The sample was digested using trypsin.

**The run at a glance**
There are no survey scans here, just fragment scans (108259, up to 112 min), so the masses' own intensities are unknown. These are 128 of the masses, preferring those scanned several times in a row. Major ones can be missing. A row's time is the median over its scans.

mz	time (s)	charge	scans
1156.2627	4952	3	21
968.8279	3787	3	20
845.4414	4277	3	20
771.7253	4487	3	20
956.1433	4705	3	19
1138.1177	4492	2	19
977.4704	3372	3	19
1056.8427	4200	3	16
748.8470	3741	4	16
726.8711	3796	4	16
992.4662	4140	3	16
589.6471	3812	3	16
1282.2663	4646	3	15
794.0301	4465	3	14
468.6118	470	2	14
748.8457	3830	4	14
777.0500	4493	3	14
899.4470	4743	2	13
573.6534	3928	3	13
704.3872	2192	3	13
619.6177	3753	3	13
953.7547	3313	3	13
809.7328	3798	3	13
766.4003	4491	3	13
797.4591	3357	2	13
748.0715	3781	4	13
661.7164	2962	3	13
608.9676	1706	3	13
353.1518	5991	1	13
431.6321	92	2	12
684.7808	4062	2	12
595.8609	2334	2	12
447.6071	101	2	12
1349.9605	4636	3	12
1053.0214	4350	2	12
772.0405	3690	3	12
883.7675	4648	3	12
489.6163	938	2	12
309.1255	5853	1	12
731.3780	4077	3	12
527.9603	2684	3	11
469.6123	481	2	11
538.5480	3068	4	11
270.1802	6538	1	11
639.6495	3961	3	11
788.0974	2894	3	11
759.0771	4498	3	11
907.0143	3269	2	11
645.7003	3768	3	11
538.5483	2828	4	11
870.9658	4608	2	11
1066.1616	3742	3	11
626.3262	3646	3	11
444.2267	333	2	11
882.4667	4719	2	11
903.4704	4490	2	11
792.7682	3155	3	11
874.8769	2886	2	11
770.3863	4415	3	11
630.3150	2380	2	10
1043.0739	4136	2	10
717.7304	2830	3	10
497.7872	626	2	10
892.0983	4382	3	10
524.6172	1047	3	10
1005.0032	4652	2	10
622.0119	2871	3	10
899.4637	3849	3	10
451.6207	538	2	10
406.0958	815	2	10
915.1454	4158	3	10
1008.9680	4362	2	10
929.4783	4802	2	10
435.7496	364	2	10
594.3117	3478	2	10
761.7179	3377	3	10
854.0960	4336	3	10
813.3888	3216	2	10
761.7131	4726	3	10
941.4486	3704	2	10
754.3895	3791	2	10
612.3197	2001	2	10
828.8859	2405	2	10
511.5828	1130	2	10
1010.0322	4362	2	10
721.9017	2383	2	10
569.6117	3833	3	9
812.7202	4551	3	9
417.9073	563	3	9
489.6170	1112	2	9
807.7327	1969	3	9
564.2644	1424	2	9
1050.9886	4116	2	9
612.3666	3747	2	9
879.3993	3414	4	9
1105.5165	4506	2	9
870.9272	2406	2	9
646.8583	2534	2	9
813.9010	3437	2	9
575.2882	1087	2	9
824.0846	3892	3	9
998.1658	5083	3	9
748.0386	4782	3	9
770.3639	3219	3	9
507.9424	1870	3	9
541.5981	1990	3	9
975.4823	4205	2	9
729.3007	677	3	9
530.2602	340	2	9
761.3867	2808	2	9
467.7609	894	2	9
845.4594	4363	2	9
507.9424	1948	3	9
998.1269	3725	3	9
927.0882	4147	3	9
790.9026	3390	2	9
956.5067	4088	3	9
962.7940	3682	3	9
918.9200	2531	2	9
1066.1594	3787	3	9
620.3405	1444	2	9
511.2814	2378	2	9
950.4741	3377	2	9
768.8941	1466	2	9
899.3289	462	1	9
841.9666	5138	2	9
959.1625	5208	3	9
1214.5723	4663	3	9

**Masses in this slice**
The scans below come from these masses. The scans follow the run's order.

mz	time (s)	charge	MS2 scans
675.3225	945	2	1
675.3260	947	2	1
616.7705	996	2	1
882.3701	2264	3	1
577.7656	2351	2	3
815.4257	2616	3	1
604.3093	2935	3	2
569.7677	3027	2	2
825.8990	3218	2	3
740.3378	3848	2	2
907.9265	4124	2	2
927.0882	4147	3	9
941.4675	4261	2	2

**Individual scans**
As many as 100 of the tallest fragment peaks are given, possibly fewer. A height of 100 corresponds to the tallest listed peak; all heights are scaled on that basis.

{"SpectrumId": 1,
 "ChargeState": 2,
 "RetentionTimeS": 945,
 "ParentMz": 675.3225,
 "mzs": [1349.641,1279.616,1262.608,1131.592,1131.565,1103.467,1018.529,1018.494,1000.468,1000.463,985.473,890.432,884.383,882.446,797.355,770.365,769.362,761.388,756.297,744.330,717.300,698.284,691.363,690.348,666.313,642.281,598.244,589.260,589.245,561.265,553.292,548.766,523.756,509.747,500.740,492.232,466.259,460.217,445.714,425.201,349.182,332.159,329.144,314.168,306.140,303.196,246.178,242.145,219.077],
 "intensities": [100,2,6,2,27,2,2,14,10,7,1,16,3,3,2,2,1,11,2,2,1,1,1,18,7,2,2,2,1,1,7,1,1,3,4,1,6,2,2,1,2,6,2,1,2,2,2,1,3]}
Likeliest peptide: SMIQEAHSYGVK
Match confidence: 99%
Interpreted peaks: 219.077 = b_2 | 246.178 = y_2 | 303.196 = y_3 | 329.144 = internal QEA | 332.159 = b_3 | 445.714 = y_8^2 | 460.217 = b_4 | 466.259 = y_4 | 500.740 = y_9-18^2 | 509.747 = y_9^2 | 553.292 = y_5 | 561.265 = a_5 | 589.260 = b_5 | 642.281 = b_6-18 | 666.313 = precursor-18^2 | 690.348 = y_6 | 761.388 = y_7 | 769.362 = a_7 | 797.355 = b_7 | 884.383 = b_8 | 890.432 = y_8 | 1000.468 = y_9-18 | 1018.494 = y_9 | 1131.565 = y_10 | 1262.608 = y_11 | 1349.641 = precursor

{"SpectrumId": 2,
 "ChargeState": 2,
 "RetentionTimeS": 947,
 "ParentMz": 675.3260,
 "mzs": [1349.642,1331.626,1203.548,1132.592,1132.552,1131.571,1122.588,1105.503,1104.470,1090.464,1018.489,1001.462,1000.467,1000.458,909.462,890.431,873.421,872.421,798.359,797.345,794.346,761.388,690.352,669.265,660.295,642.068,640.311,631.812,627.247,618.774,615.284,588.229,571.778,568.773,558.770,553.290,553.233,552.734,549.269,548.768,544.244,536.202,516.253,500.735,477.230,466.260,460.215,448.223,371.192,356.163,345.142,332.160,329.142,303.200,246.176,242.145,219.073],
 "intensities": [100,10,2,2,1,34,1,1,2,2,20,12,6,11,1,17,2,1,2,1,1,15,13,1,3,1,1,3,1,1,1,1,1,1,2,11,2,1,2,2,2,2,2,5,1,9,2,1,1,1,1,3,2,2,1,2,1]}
Same precursor as scan 1 and at about the same time. Shared peaks include scan 1's y_3, y_4, y_5, y_6, y_7, y_8, y_9 and y_10.
Likeliest peptide: SMIQEAHSYGVK
Match confidence: 99%
Interpreted peaks: 246.176 = y_2 | 303.200 = y_3 | 329.142 = internal QEA | 332.160 = b_3 | 371.192 = internal IQE | 460.215 = b_4 | 466.260 = y_4 | 500.735 = y_9-18^2 | 552.734 = b_10^2 | 553.290 = y_5 | 631.812 = y_11^2 | 660.295 = b_6 | 690.352 = y_6 | 761.388 = y_7 | 797.345 = b_7 | 872.421 = y_8-18 | 890.431 = y_8 | 1000.467 = y_9-18 | 1001.462 = y_9-17 | 1018.489 = y_9 | 1104.470 = b_10 | 1131.571 = y_10 | 1203.548 = b_11 | 1349.642 = precursor

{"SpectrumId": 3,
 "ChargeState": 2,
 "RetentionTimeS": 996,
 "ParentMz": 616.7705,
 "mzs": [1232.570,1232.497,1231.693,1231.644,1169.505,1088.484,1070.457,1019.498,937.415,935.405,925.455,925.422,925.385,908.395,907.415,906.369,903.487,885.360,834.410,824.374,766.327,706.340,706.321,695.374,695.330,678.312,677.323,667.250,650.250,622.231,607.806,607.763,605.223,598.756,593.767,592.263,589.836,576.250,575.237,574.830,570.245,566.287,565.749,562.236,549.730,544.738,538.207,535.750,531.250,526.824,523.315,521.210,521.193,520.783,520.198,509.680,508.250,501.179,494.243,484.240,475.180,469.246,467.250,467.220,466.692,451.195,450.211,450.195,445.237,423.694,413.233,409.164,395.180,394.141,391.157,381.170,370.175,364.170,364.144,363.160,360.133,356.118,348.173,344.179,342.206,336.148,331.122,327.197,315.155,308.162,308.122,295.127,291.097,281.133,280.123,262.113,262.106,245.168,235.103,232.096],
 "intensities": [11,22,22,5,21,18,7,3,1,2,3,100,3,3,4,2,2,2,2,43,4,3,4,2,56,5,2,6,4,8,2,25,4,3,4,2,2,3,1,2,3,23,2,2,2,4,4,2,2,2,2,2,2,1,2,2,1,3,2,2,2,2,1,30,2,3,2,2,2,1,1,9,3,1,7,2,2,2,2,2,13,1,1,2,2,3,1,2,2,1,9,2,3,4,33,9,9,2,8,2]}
Likeliest peptide: [Carbamidomethyl]-SYTEEVYER
Match confidence: 80%
Interpreted peaks: 280.123 = a_2 | 308.122 = b_2 | 348.173 = y_5^2 | 381.170 = a_3 | 391.157 = b_3-18 | 409.164 = b_3 | 450.195 = y_3-17 | 467.220 = y_3 | 520.198 = b_4-18 | 535.750 = y_8-18^2 | 538.207 = b_4 | 544.738 = y_8^2 | 566.287 = y_4 | 607.763 = precursor-18^2 | 667.250 = b_5 | 677.323 = y_5-18 | 678.312 = y_5-17 | 695.330 = y_5 | 766.327 = b_6 | 824.374 = y_6 | 907.415 = y_7-18 | 908.395 = y_7-17 | 925.422 = y_7 | 1070.457 = y_8-18 | 1088.484 = y_8

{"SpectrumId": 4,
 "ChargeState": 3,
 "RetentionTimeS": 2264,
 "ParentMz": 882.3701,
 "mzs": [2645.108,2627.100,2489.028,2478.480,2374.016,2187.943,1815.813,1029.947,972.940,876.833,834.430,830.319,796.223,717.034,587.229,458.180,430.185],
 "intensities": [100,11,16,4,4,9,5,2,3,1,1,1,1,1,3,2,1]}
Likeliest peptide: GVDGEEDQGLC[Carbamidomethyl]TGSENYWC[Carbamidomethyl]VNKK
Match confidence: 90%
Interpreted peaks: 587.229 = b_6 | 830.319 = b_8 | 834.430 = y_6 | 1029.947 = y_17^2 | 1815.813 = y_15 | 2187.943 = y_18 | 2374.016 = y_20 | 2489.028 = y_21 | 2645.108 = precursor

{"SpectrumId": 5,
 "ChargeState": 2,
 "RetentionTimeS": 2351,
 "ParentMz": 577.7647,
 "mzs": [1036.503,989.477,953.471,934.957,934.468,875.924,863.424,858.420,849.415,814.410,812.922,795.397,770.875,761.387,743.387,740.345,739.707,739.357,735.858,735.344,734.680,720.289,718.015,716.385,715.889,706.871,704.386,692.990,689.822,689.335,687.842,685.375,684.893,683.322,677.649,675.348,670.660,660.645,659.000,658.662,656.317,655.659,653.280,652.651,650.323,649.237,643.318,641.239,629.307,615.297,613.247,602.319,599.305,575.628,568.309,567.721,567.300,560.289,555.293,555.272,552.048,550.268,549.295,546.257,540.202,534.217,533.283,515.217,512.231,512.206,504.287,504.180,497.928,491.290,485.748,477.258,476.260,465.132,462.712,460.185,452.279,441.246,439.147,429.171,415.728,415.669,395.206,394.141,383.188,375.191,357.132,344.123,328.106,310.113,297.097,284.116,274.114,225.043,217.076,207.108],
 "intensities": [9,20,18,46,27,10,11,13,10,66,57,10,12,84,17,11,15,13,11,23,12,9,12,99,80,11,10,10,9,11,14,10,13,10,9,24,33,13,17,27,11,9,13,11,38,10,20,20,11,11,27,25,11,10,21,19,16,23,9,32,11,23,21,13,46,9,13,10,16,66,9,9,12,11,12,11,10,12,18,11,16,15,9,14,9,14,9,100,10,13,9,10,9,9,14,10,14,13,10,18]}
Likeliest peptide: GHPALGLDPMM[Oxidation]
Match confidence: 70%
Alternative assignments: GHPALGLDPM[Oxidation]M (20%)
Interpreted peaks (top candidate): 297.097 = y_2 | 394.141 = y_3 | 476.260 = b_5 | 533.283 = b_6 | 743.387 = b_8-18 | 761.387 = b_8 | 989.477 = b_10

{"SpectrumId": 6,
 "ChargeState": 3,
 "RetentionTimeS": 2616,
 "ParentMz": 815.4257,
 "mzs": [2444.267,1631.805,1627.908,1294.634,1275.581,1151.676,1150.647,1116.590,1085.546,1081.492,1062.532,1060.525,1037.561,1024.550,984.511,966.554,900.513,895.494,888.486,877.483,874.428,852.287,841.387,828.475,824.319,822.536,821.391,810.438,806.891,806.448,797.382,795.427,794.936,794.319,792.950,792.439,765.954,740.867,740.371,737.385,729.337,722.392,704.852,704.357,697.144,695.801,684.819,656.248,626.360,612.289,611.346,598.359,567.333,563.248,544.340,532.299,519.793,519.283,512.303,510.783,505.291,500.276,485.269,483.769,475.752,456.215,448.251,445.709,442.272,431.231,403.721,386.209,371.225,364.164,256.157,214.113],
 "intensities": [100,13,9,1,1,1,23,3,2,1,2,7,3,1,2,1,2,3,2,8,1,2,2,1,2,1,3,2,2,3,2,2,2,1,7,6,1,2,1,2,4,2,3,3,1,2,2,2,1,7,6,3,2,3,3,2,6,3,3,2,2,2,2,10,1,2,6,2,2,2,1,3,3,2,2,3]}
Likeliest peptide: RIINEPTAAALAYGLDNEKEQK
Match confidence: 90%
Interpreted peaks: 386.209 = y_3-18 | 403.721 = b_7-18^2 | 445.709 = y_7^2 | 448.251 = b_8^2 | 483.769 = b_9^2 | 510.783 = b_10-17^2 | 519.283 = b_10^2 | 532.299 = y_4 | 598.359 = a_5 | 611.346 = b_12^2 | 612.289 = y_10^2 | 626.360 = b_5 | 704.357 = y_12^2 | 704.852 = y_12^2 M+1 | 806.448 = b_7-18 | 877.483 = b_8-18 | 895.494 = b_8 | 966.554 = b_9 | 1037.561 = b_10 | 1060.525 = y_9 | 1085.546 = b_20^2 | 1150.647 = b_11 | 1294.634 = y_11 | 2444.267 = precursor

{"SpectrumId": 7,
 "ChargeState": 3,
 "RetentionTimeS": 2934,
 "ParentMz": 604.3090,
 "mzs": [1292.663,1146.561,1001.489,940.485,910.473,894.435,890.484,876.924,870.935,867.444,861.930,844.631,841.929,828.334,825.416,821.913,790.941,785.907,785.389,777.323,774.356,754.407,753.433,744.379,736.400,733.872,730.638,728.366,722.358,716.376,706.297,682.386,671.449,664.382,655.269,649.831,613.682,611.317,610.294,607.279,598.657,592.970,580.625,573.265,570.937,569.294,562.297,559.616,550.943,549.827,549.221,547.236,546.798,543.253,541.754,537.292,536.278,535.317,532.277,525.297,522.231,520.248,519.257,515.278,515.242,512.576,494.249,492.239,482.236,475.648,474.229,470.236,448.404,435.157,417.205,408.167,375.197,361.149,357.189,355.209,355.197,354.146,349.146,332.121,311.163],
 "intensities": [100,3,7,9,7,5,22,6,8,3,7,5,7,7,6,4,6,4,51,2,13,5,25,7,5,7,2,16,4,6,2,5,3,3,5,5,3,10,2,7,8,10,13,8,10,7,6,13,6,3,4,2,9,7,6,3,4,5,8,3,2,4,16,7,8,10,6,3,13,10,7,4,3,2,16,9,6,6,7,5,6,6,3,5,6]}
Likeliest peptide: AGLNYAMSLHAIVDAHK
Match confidence: 99%
Interpreted peaks: 349.146 = internal NYA | 355.209 = y_3 | 470.236 = y_4 | 519.257 = b_5 | 537.292 = y_10-17^2 | 569.294 = y_5 | 573.265 = b_6-17 | 611.317 = y_11^2 | 664.382 = y_6-18 | 682.386 = y_6 | 728.366 = y_13^2 | 736.400 = y_7-17 | 753.433 = y_7 | 785.389 = y_14^2 | 841.929 = y_15^2 | 861.930 = y_16-17^2 | 890.484 = y_8 | 1292.663 = y_12

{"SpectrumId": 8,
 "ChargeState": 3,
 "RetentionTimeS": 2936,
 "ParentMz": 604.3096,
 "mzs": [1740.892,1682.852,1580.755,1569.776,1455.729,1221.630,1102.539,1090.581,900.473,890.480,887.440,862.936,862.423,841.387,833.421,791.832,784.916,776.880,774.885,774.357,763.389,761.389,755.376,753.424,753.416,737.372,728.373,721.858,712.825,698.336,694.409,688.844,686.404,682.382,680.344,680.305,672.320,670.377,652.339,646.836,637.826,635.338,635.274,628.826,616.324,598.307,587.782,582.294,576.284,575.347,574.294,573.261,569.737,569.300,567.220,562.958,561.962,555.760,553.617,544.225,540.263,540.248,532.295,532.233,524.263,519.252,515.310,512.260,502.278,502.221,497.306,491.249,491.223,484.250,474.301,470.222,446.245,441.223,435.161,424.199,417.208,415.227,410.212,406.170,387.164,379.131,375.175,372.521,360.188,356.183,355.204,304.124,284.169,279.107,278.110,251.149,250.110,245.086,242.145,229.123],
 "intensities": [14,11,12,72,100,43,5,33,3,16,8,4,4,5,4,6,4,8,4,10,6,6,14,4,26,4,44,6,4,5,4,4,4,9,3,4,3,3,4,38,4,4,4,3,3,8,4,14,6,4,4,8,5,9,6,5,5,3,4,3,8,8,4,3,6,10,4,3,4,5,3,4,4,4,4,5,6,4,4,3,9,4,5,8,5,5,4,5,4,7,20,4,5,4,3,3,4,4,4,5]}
The same precursor as scan 7 and at about the same time. Shared peaks include scan 7's b_5, y_3, y_5, y_6, y_7, y_8 and y_13^2.
Likeliest peptide: AGLNYAMSLHAIVDAHK
Match confidence: 99%
Interpreted peaks: 242.145 = b_3 | 251.149 = internal LH | 278.110 = internal NY | 284.169 = y_2 | 355.204 = y_3 | 356.183 = b_4 | 502.221 = b_5-17 | 502.278 = y_9^2 | 519.252 = b_5 | 569.300 = y_5 | 573.261 = b_6-17 | 598.307 = precursor-18^3 | 637.826 = y_12-18^2 | 646.836 = y_12^2 | 682.382 = y_6 | 728.373 = y_13^2 | 753.424 = y_7 | 755.376 = b_15-18^2 | 776.880 = y_14-17^2 | 833.421 = y_15-17^2 | 890.480 = y_8 | 1090.581 = y_10 | 1221.630 = y_11 | 1455.729 = y_13 | 1569.776 = y_14 | 1682.852 = y_15

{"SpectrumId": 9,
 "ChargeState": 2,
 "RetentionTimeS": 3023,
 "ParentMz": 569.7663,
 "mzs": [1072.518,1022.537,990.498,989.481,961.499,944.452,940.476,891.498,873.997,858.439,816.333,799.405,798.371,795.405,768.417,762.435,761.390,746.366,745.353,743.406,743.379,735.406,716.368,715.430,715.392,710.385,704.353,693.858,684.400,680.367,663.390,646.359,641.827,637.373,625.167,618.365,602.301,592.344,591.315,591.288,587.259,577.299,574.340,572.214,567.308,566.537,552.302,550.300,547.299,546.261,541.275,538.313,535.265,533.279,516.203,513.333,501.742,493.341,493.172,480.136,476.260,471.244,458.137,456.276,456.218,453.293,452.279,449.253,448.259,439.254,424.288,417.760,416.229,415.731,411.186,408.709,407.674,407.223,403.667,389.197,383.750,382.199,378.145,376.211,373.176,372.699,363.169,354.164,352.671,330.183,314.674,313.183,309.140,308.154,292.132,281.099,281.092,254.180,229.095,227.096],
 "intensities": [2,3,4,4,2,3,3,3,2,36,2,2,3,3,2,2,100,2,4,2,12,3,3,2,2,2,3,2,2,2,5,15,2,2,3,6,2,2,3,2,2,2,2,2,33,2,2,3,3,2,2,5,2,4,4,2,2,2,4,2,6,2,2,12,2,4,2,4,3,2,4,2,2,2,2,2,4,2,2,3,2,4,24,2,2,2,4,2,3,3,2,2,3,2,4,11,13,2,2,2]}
Likeliest peptide: GHPALGLDPMM
Match confidence: 99%
Interpreted peaks: 281.099 = y_2 | 314.674 = b_7-18^2 | 363.169 = b_4 | 378.145 = y_3 | 476.260 = b_5 | 493.172 = y_4 | 533.279 = b_6 | 567.308 = internal PALGLD | 618.365 = a_7 | 646.359 = b_7 | 743.379 = b_8-18 | 761.390 = b_8 | 858.439 = b_9 | 944.452 = y_9 | 989.481 = b_10

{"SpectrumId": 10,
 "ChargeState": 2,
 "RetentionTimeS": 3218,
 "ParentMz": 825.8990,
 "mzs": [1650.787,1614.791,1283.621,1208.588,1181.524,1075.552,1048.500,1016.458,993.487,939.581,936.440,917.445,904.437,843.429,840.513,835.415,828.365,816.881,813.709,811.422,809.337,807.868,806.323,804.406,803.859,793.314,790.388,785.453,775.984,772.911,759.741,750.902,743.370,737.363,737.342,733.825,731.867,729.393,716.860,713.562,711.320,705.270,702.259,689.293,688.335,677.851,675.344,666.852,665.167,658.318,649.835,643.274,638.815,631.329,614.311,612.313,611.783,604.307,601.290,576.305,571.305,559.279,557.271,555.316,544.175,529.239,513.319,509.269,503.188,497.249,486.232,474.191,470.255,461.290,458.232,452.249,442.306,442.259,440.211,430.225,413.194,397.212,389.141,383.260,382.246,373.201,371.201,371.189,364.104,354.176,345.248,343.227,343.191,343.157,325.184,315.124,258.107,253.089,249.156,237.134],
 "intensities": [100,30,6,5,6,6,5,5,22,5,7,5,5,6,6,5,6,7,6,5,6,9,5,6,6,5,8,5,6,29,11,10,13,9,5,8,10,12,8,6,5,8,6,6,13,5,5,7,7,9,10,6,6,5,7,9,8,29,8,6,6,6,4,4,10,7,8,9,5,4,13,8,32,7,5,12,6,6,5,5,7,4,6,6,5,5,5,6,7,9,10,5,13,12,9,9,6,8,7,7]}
Likeliest peptide: EAGIVGMGGAGFPTC[Carbamidomethyl]VK
Match confidence: 90%
Interpreted peaks: 258.107 = b_3 | 371.189 = b_4 | 452.249 = b_5-18 | 470.255 = b_5 | 497.249 = y_10^2 | 509.269 = b_6-18 | 604.307 = y_5 | 658.318 = b_7 | 688.335 = y_14-18^2 | 716.860 = y_15-18^2 | 790.388 = y_7-18 | 816.881 = precursor-18^2 | 936.440 = y_9 | 993.487 = y_10 | 1181.524 = y_12 | 1650.787 = precursor

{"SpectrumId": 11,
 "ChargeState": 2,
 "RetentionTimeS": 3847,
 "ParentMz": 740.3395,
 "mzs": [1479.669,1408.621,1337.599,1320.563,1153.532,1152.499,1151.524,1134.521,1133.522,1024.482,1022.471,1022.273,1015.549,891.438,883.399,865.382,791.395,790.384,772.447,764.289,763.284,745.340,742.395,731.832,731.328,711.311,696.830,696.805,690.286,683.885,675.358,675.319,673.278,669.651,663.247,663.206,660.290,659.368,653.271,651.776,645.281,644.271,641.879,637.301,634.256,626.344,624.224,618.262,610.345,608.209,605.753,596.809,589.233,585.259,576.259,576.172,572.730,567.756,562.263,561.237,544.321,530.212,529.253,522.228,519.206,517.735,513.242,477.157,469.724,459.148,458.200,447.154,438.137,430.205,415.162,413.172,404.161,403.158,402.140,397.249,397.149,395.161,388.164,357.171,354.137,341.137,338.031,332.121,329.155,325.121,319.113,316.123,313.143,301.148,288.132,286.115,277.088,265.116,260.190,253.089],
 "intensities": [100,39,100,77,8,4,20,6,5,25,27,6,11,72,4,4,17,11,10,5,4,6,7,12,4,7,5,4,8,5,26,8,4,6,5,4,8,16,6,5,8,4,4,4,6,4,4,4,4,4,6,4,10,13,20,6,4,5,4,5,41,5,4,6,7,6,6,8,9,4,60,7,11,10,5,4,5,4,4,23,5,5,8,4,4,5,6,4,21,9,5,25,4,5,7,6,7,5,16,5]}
Likeliest peptide: AAWEMTDMFHLK
Match confidence: 99%
Interpreted peaks: 260.190 = y_2 | 329.155 = b_3 | 397.249 = y_3 | 430.205 = a_4 | 458.200 = b_4 | 477.157 = internal EMTD | 529.253 = internal MFHL | 544.321 = y_4 | 567.756 = y_9-17^2 | 576.259 = y_9^2 | 589.233 = b_5 | 660.290 = y_10-18^2 | 675.358 = y_5 | 690.286 = b_6 | 731.328 = precursor-18^2 | 731.832 = precursor-17^2 | 790.384 = y_6 | 891.438 = y_7 | 1022.471 = y_8 | 1133.522 = y_9-18 | 1134.521 = y_9-18 M+1 | 1151.524 = y_9 | 1320.563 = y_10-17 | 1337.599 = y_10 | 1408.621 = y_11 | 1479.669 = precursor

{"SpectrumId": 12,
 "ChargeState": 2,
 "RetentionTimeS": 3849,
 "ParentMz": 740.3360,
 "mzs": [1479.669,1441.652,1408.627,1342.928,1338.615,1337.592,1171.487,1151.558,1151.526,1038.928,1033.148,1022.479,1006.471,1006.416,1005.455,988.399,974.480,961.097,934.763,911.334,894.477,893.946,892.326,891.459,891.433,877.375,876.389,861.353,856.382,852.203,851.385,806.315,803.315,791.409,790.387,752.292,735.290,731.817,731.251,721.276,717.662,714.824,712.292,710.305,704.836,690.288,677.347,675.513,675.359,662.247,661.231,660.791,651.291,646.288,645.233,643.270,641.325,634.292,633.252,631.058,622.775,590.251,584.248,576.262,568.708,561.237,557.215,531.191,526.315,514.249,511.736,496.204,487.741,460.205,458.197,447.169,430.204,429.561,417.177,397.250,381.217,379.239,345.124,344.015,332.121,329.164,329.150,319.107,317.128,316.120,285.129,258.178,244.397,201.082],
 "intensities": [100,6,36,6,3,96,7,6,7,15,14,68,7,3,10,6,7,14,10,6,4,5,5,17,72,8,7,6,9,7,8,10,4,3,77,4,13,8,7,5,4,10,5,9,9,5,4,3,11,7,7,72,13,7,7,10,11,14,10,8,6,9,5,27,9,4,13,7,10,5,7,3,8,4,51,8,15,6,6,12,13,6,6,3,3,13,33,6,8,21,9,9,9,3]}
Same precursor as scan 11 and at about the same time. Recurring here: scan 11's y_5, y_6, y_7, y_8, y_9, y_9^2, y_10 and y_11.
Likeliest peptide: AAWEMTDMFHLK
Match confidence: 99%
Interpreted peaks: 329.164 = b_3 | 397.250 = y_3 | 430.204 = a_4 | 447.169 = internal WEM | 458.197 = b_4 | 511.736 = y_8^2 | 576.262 = y_9^2 | 660.791 = y_10-17^2 | 675.359 = y_5 | 690.288 = b_6 | 731.817 = precursor-17^2 | 790.387 = y_6 | 891.433 = y_7 | 1005.455 = y_8-17 | 1022.479 = y_8 | 1151.526 = y_9 | 1337.592 = y_10 | 1408.627 = y_11 | 1479.669 = precursor

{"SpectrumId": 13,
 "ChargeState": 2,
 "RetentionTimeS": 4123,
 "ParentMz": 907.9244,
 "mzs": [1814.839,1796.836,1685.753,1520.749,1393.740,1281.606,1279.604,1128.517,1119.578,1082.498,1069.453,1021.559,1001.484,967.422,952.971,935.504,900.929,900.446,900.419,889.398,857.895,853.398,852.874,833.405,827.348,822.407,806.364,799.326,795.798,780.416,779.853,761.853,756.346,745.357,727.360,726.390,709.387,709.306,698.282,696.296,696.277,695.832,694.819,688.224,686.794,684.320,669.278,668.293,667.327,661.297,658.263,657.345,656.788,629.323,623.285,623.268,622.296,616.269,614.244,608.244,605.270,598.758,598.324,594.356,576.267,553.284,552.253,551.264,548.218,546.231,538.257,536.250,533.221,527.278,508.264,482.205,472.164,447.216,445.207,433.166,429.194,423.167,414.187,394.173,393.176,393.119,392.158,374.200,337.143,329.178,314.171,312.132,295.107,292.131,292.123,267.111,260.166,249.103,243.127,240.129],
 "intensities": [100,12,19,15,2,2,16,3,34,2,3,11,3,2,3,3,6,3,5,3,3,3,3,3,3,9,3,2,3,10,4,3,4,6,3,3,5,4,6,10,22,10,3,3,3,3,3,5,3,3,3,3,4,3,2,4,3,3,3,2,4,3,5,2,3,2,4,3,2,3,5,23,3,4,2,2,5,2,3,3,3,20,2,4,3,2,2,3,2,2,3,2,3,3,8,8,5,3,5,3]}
Likeliest peptide: MYQLC[Carbamidomethyl]PSILSADFNR
Match confidence: 99%
Interpreted peaks: 267.111 = a_2 | 295.107 = b_2 | 423.167 = b_3 | 536.250 = b_4 | 551.264 = y_4 | 605.270 = y_5-17 | 622.296 = y_5 | 696.277 = b_5 | 822.407 = y_7 | 833.405 = y_14-18^2 | 935.504 = y_8 | 1119.578 = y_10 | 1279.604 = y_11 | 1520.749 = y_13 | 1814.839 = precursor

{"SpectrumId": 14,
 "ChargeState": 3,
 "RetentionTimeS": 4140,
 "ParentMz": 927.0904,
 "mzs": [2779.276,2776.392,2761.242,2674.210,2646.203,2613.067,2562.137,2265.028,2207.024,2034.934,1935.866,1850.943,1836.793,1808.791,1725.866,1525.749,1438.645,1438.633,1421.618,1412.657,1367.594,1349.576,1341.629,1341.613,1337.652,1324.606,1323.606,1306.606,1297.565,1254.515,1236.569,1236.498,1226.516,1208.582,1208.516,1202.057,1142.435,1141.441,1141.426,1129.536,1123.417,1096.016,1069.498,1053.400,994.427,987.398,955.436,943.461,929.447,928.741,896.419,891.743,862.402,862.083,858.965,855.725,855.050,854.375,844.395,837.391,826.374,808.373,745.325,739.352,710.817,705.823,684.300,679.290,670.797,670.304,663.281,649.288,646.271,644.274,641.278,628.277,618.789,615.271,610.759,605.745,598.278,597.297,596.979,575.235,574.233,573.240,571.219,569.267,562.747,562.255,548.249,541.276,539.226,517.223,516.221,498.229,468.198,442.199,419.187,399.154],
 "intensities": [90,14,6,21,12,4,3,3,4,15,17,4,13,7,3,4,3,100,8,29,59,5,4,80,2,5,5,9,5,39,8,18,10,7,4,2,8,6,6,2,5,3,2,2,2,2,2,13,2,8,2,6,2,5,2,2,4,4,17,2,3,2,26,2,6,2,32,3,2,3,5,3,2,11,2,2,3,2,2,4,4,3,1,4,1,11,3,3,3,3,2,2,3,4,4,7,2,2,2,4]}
Likeliest peptide: SGSFYHTC[Carbamidomethyl]GGSLIAPDWVVTAGHC[Carbamidomethyl]IS
Match confidence: 99%
Interpreted peaks: 468.198 = internal GHC[Carbamidomethyl]I | 498.229 = internal PDWV | 516.221 = y_4 | 571.219 = b_11^2 | 573.240 = y_5 | 597.297 = internal PDWVV | 644.274 = y_6 | 679.290 = b_6 | 684.300 = b_13^2 | 710.817 = b_14-18^2 | 745.325 = y_7 | 826.374 = y_8-18 | 844.395 = y_8 | 943.461 = y_9 | 1123.417 = b_11-18 | 1129.536 = y_10 | 1141.441 = b_11 | 1226.516 = a_12 | 1236.498 = b_12-18 | 1254.515 = b_12 | 1323.606 = y_12-18 | 1324.606 = y_12-18 M+1 | 1341.629 = y_12 | 1349.576 = b_13-18 | 1367.594 = b_13 | 1412.657 = y_13 | 1438.645 = b_14 | 1525.749 = y_14 | 1725.866 = y_16 | 1808.791 = a_17 | 1836.793 = b_17 | 1935.866 = b_18 | 2034.934 = b_19 | 2207.024 = b_21 | 2646.203 = a_25 | 2674.210 = b_25

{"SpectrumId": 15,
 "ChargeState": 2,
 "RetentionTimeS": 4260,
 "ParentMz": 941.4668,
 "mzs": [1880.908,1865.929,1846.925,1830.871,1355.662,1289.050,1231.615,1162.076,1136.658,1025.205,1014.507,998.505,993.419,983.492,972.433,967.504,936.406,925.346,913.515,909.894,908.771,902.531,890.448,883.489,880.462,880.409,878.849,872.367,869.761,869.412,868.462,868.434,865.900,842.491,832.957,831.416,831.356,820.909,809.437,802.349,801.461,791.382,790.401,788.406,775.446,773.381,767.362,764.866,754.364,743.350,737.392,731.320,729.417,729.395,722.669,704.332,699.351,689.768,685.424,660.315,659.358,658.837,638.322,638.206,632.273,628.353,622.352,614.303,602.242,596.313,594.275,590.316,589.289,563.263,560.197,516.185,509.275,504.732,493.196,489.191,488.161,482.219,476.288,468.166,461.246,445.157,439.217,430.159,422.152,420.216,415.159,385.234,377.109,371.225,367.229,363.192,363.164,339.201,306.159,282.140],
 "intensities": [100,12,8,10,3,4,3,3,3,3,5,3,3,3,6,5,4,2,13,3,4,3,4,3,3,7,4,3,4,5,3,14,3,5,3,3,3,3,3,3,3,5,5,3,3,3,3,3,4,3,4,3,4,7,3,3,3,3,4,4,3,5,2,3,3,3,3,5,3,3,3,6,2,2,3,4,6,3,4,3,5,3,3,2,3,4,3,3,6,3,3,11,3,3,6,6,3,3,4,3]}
Likeliest peptide: ELGLNSETAVMFNITSR
Match confidence: 90%
Interpreted peaks: 282.140 = b_3-18 | 363.192 = y_3 | 476.288 = y_4 | 509.275 = b_5-18 | 590.316 = y_5 | 596.313 = b_6-18 | 614.303 = b_6 | 737.392 = y_6 | 743.350 = b_7 | 868.434 = y_7 | 967.504 = y_8 | 1014.507 = b_10 | 1355.662 = y_12

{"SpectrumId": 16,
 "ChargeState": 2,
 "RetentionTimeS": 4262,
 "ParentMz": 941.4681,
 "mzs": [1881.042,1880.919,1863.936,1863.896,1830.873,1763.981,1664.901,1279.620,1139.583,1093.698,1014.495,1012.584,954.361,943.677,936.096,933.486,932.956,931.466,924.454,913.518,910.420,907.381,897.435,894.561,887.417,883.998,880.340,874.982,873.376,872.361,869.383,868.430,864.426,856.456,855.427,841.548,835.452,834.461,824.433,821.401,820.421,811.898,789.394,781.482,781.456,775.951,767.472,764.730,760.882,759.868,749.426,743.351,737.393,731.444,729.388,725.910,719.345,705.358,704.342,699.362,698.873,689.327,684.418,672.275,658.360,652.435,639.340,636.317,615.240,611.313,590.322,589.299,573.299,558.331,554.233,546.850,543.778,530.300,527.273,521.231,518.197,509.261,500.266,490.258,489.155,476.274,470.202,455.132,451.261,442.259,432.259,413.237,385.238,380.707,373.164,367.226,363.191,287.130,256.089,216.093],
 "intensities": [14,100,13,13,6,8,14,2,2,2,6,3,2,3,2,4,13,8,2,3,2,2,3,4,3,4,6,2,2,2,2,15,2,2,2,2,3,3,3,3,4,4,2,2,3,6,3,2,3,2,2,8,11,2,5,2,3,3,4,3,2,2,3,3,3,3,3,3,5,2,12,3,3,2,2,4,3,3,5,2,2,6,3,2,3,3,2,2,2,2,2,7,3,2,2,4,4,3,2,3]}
Same precursor as scan 15 and at about the same time. The peaks in common include that scan's b_7, b_10, y_3, y_5, y_6 and y_7.
Likeliest peptide: ELGLNSETAVMFNITSR
Match confidence: 99%
Interpreted peaks: 363.191 = y_3 | 413.237 = b_4 | 476.274 = y_4 | 509.261 = b_5-18 | 527.273 = b_5 | 573.299 = y_5-17 | 590.322 = y_5 | 737.393 = y_6 | 743.351 = b_7 | 811.898 = y_15-17^2 | 820.421 = y_15^2 | 868.430 = y_7 | 897.435 = b_9-18 | 932.956 = precursor-17^2 | 1014.495 = b_10 | 1139.583 = y_10

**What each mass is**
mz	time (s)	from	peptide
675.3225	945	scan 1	SMIQEAHSYGVK
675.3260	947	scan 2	SMIQEAHSYGVK
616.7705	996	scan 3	[Carbamidomethyl]-SYTEEVYER (uncertain)
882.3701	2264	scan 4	GVDGEEDQGLC[Carbamidomethyl]TGSENYWC[Carbamidomethyl]VNKK
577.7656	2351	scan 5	GHPALGLDPMM[Oxidation] (site uncertain)
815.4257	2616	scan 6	RIINEPTAAALAYGLDNEKEQK
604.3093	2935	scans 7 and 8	AGLNYAMSLHAIVDAHK
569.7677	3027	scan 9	GHPALGLDPMM
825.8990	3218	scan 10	EAGIVGMGGAGFPTC[Carbamidomethyl]VK
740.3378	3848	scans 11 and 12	AAWEMTDMFHLK
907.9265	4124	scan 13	MYQLC[Carbamidomethyl]PSILSADFNR
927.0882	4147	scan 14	SGSFYHTC[Carbamidomethyl]GGSLIAPDWVVTAGHC[Carbamidomethyl]IS
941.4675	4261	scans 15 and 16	ELGLNSETAVMFNITSR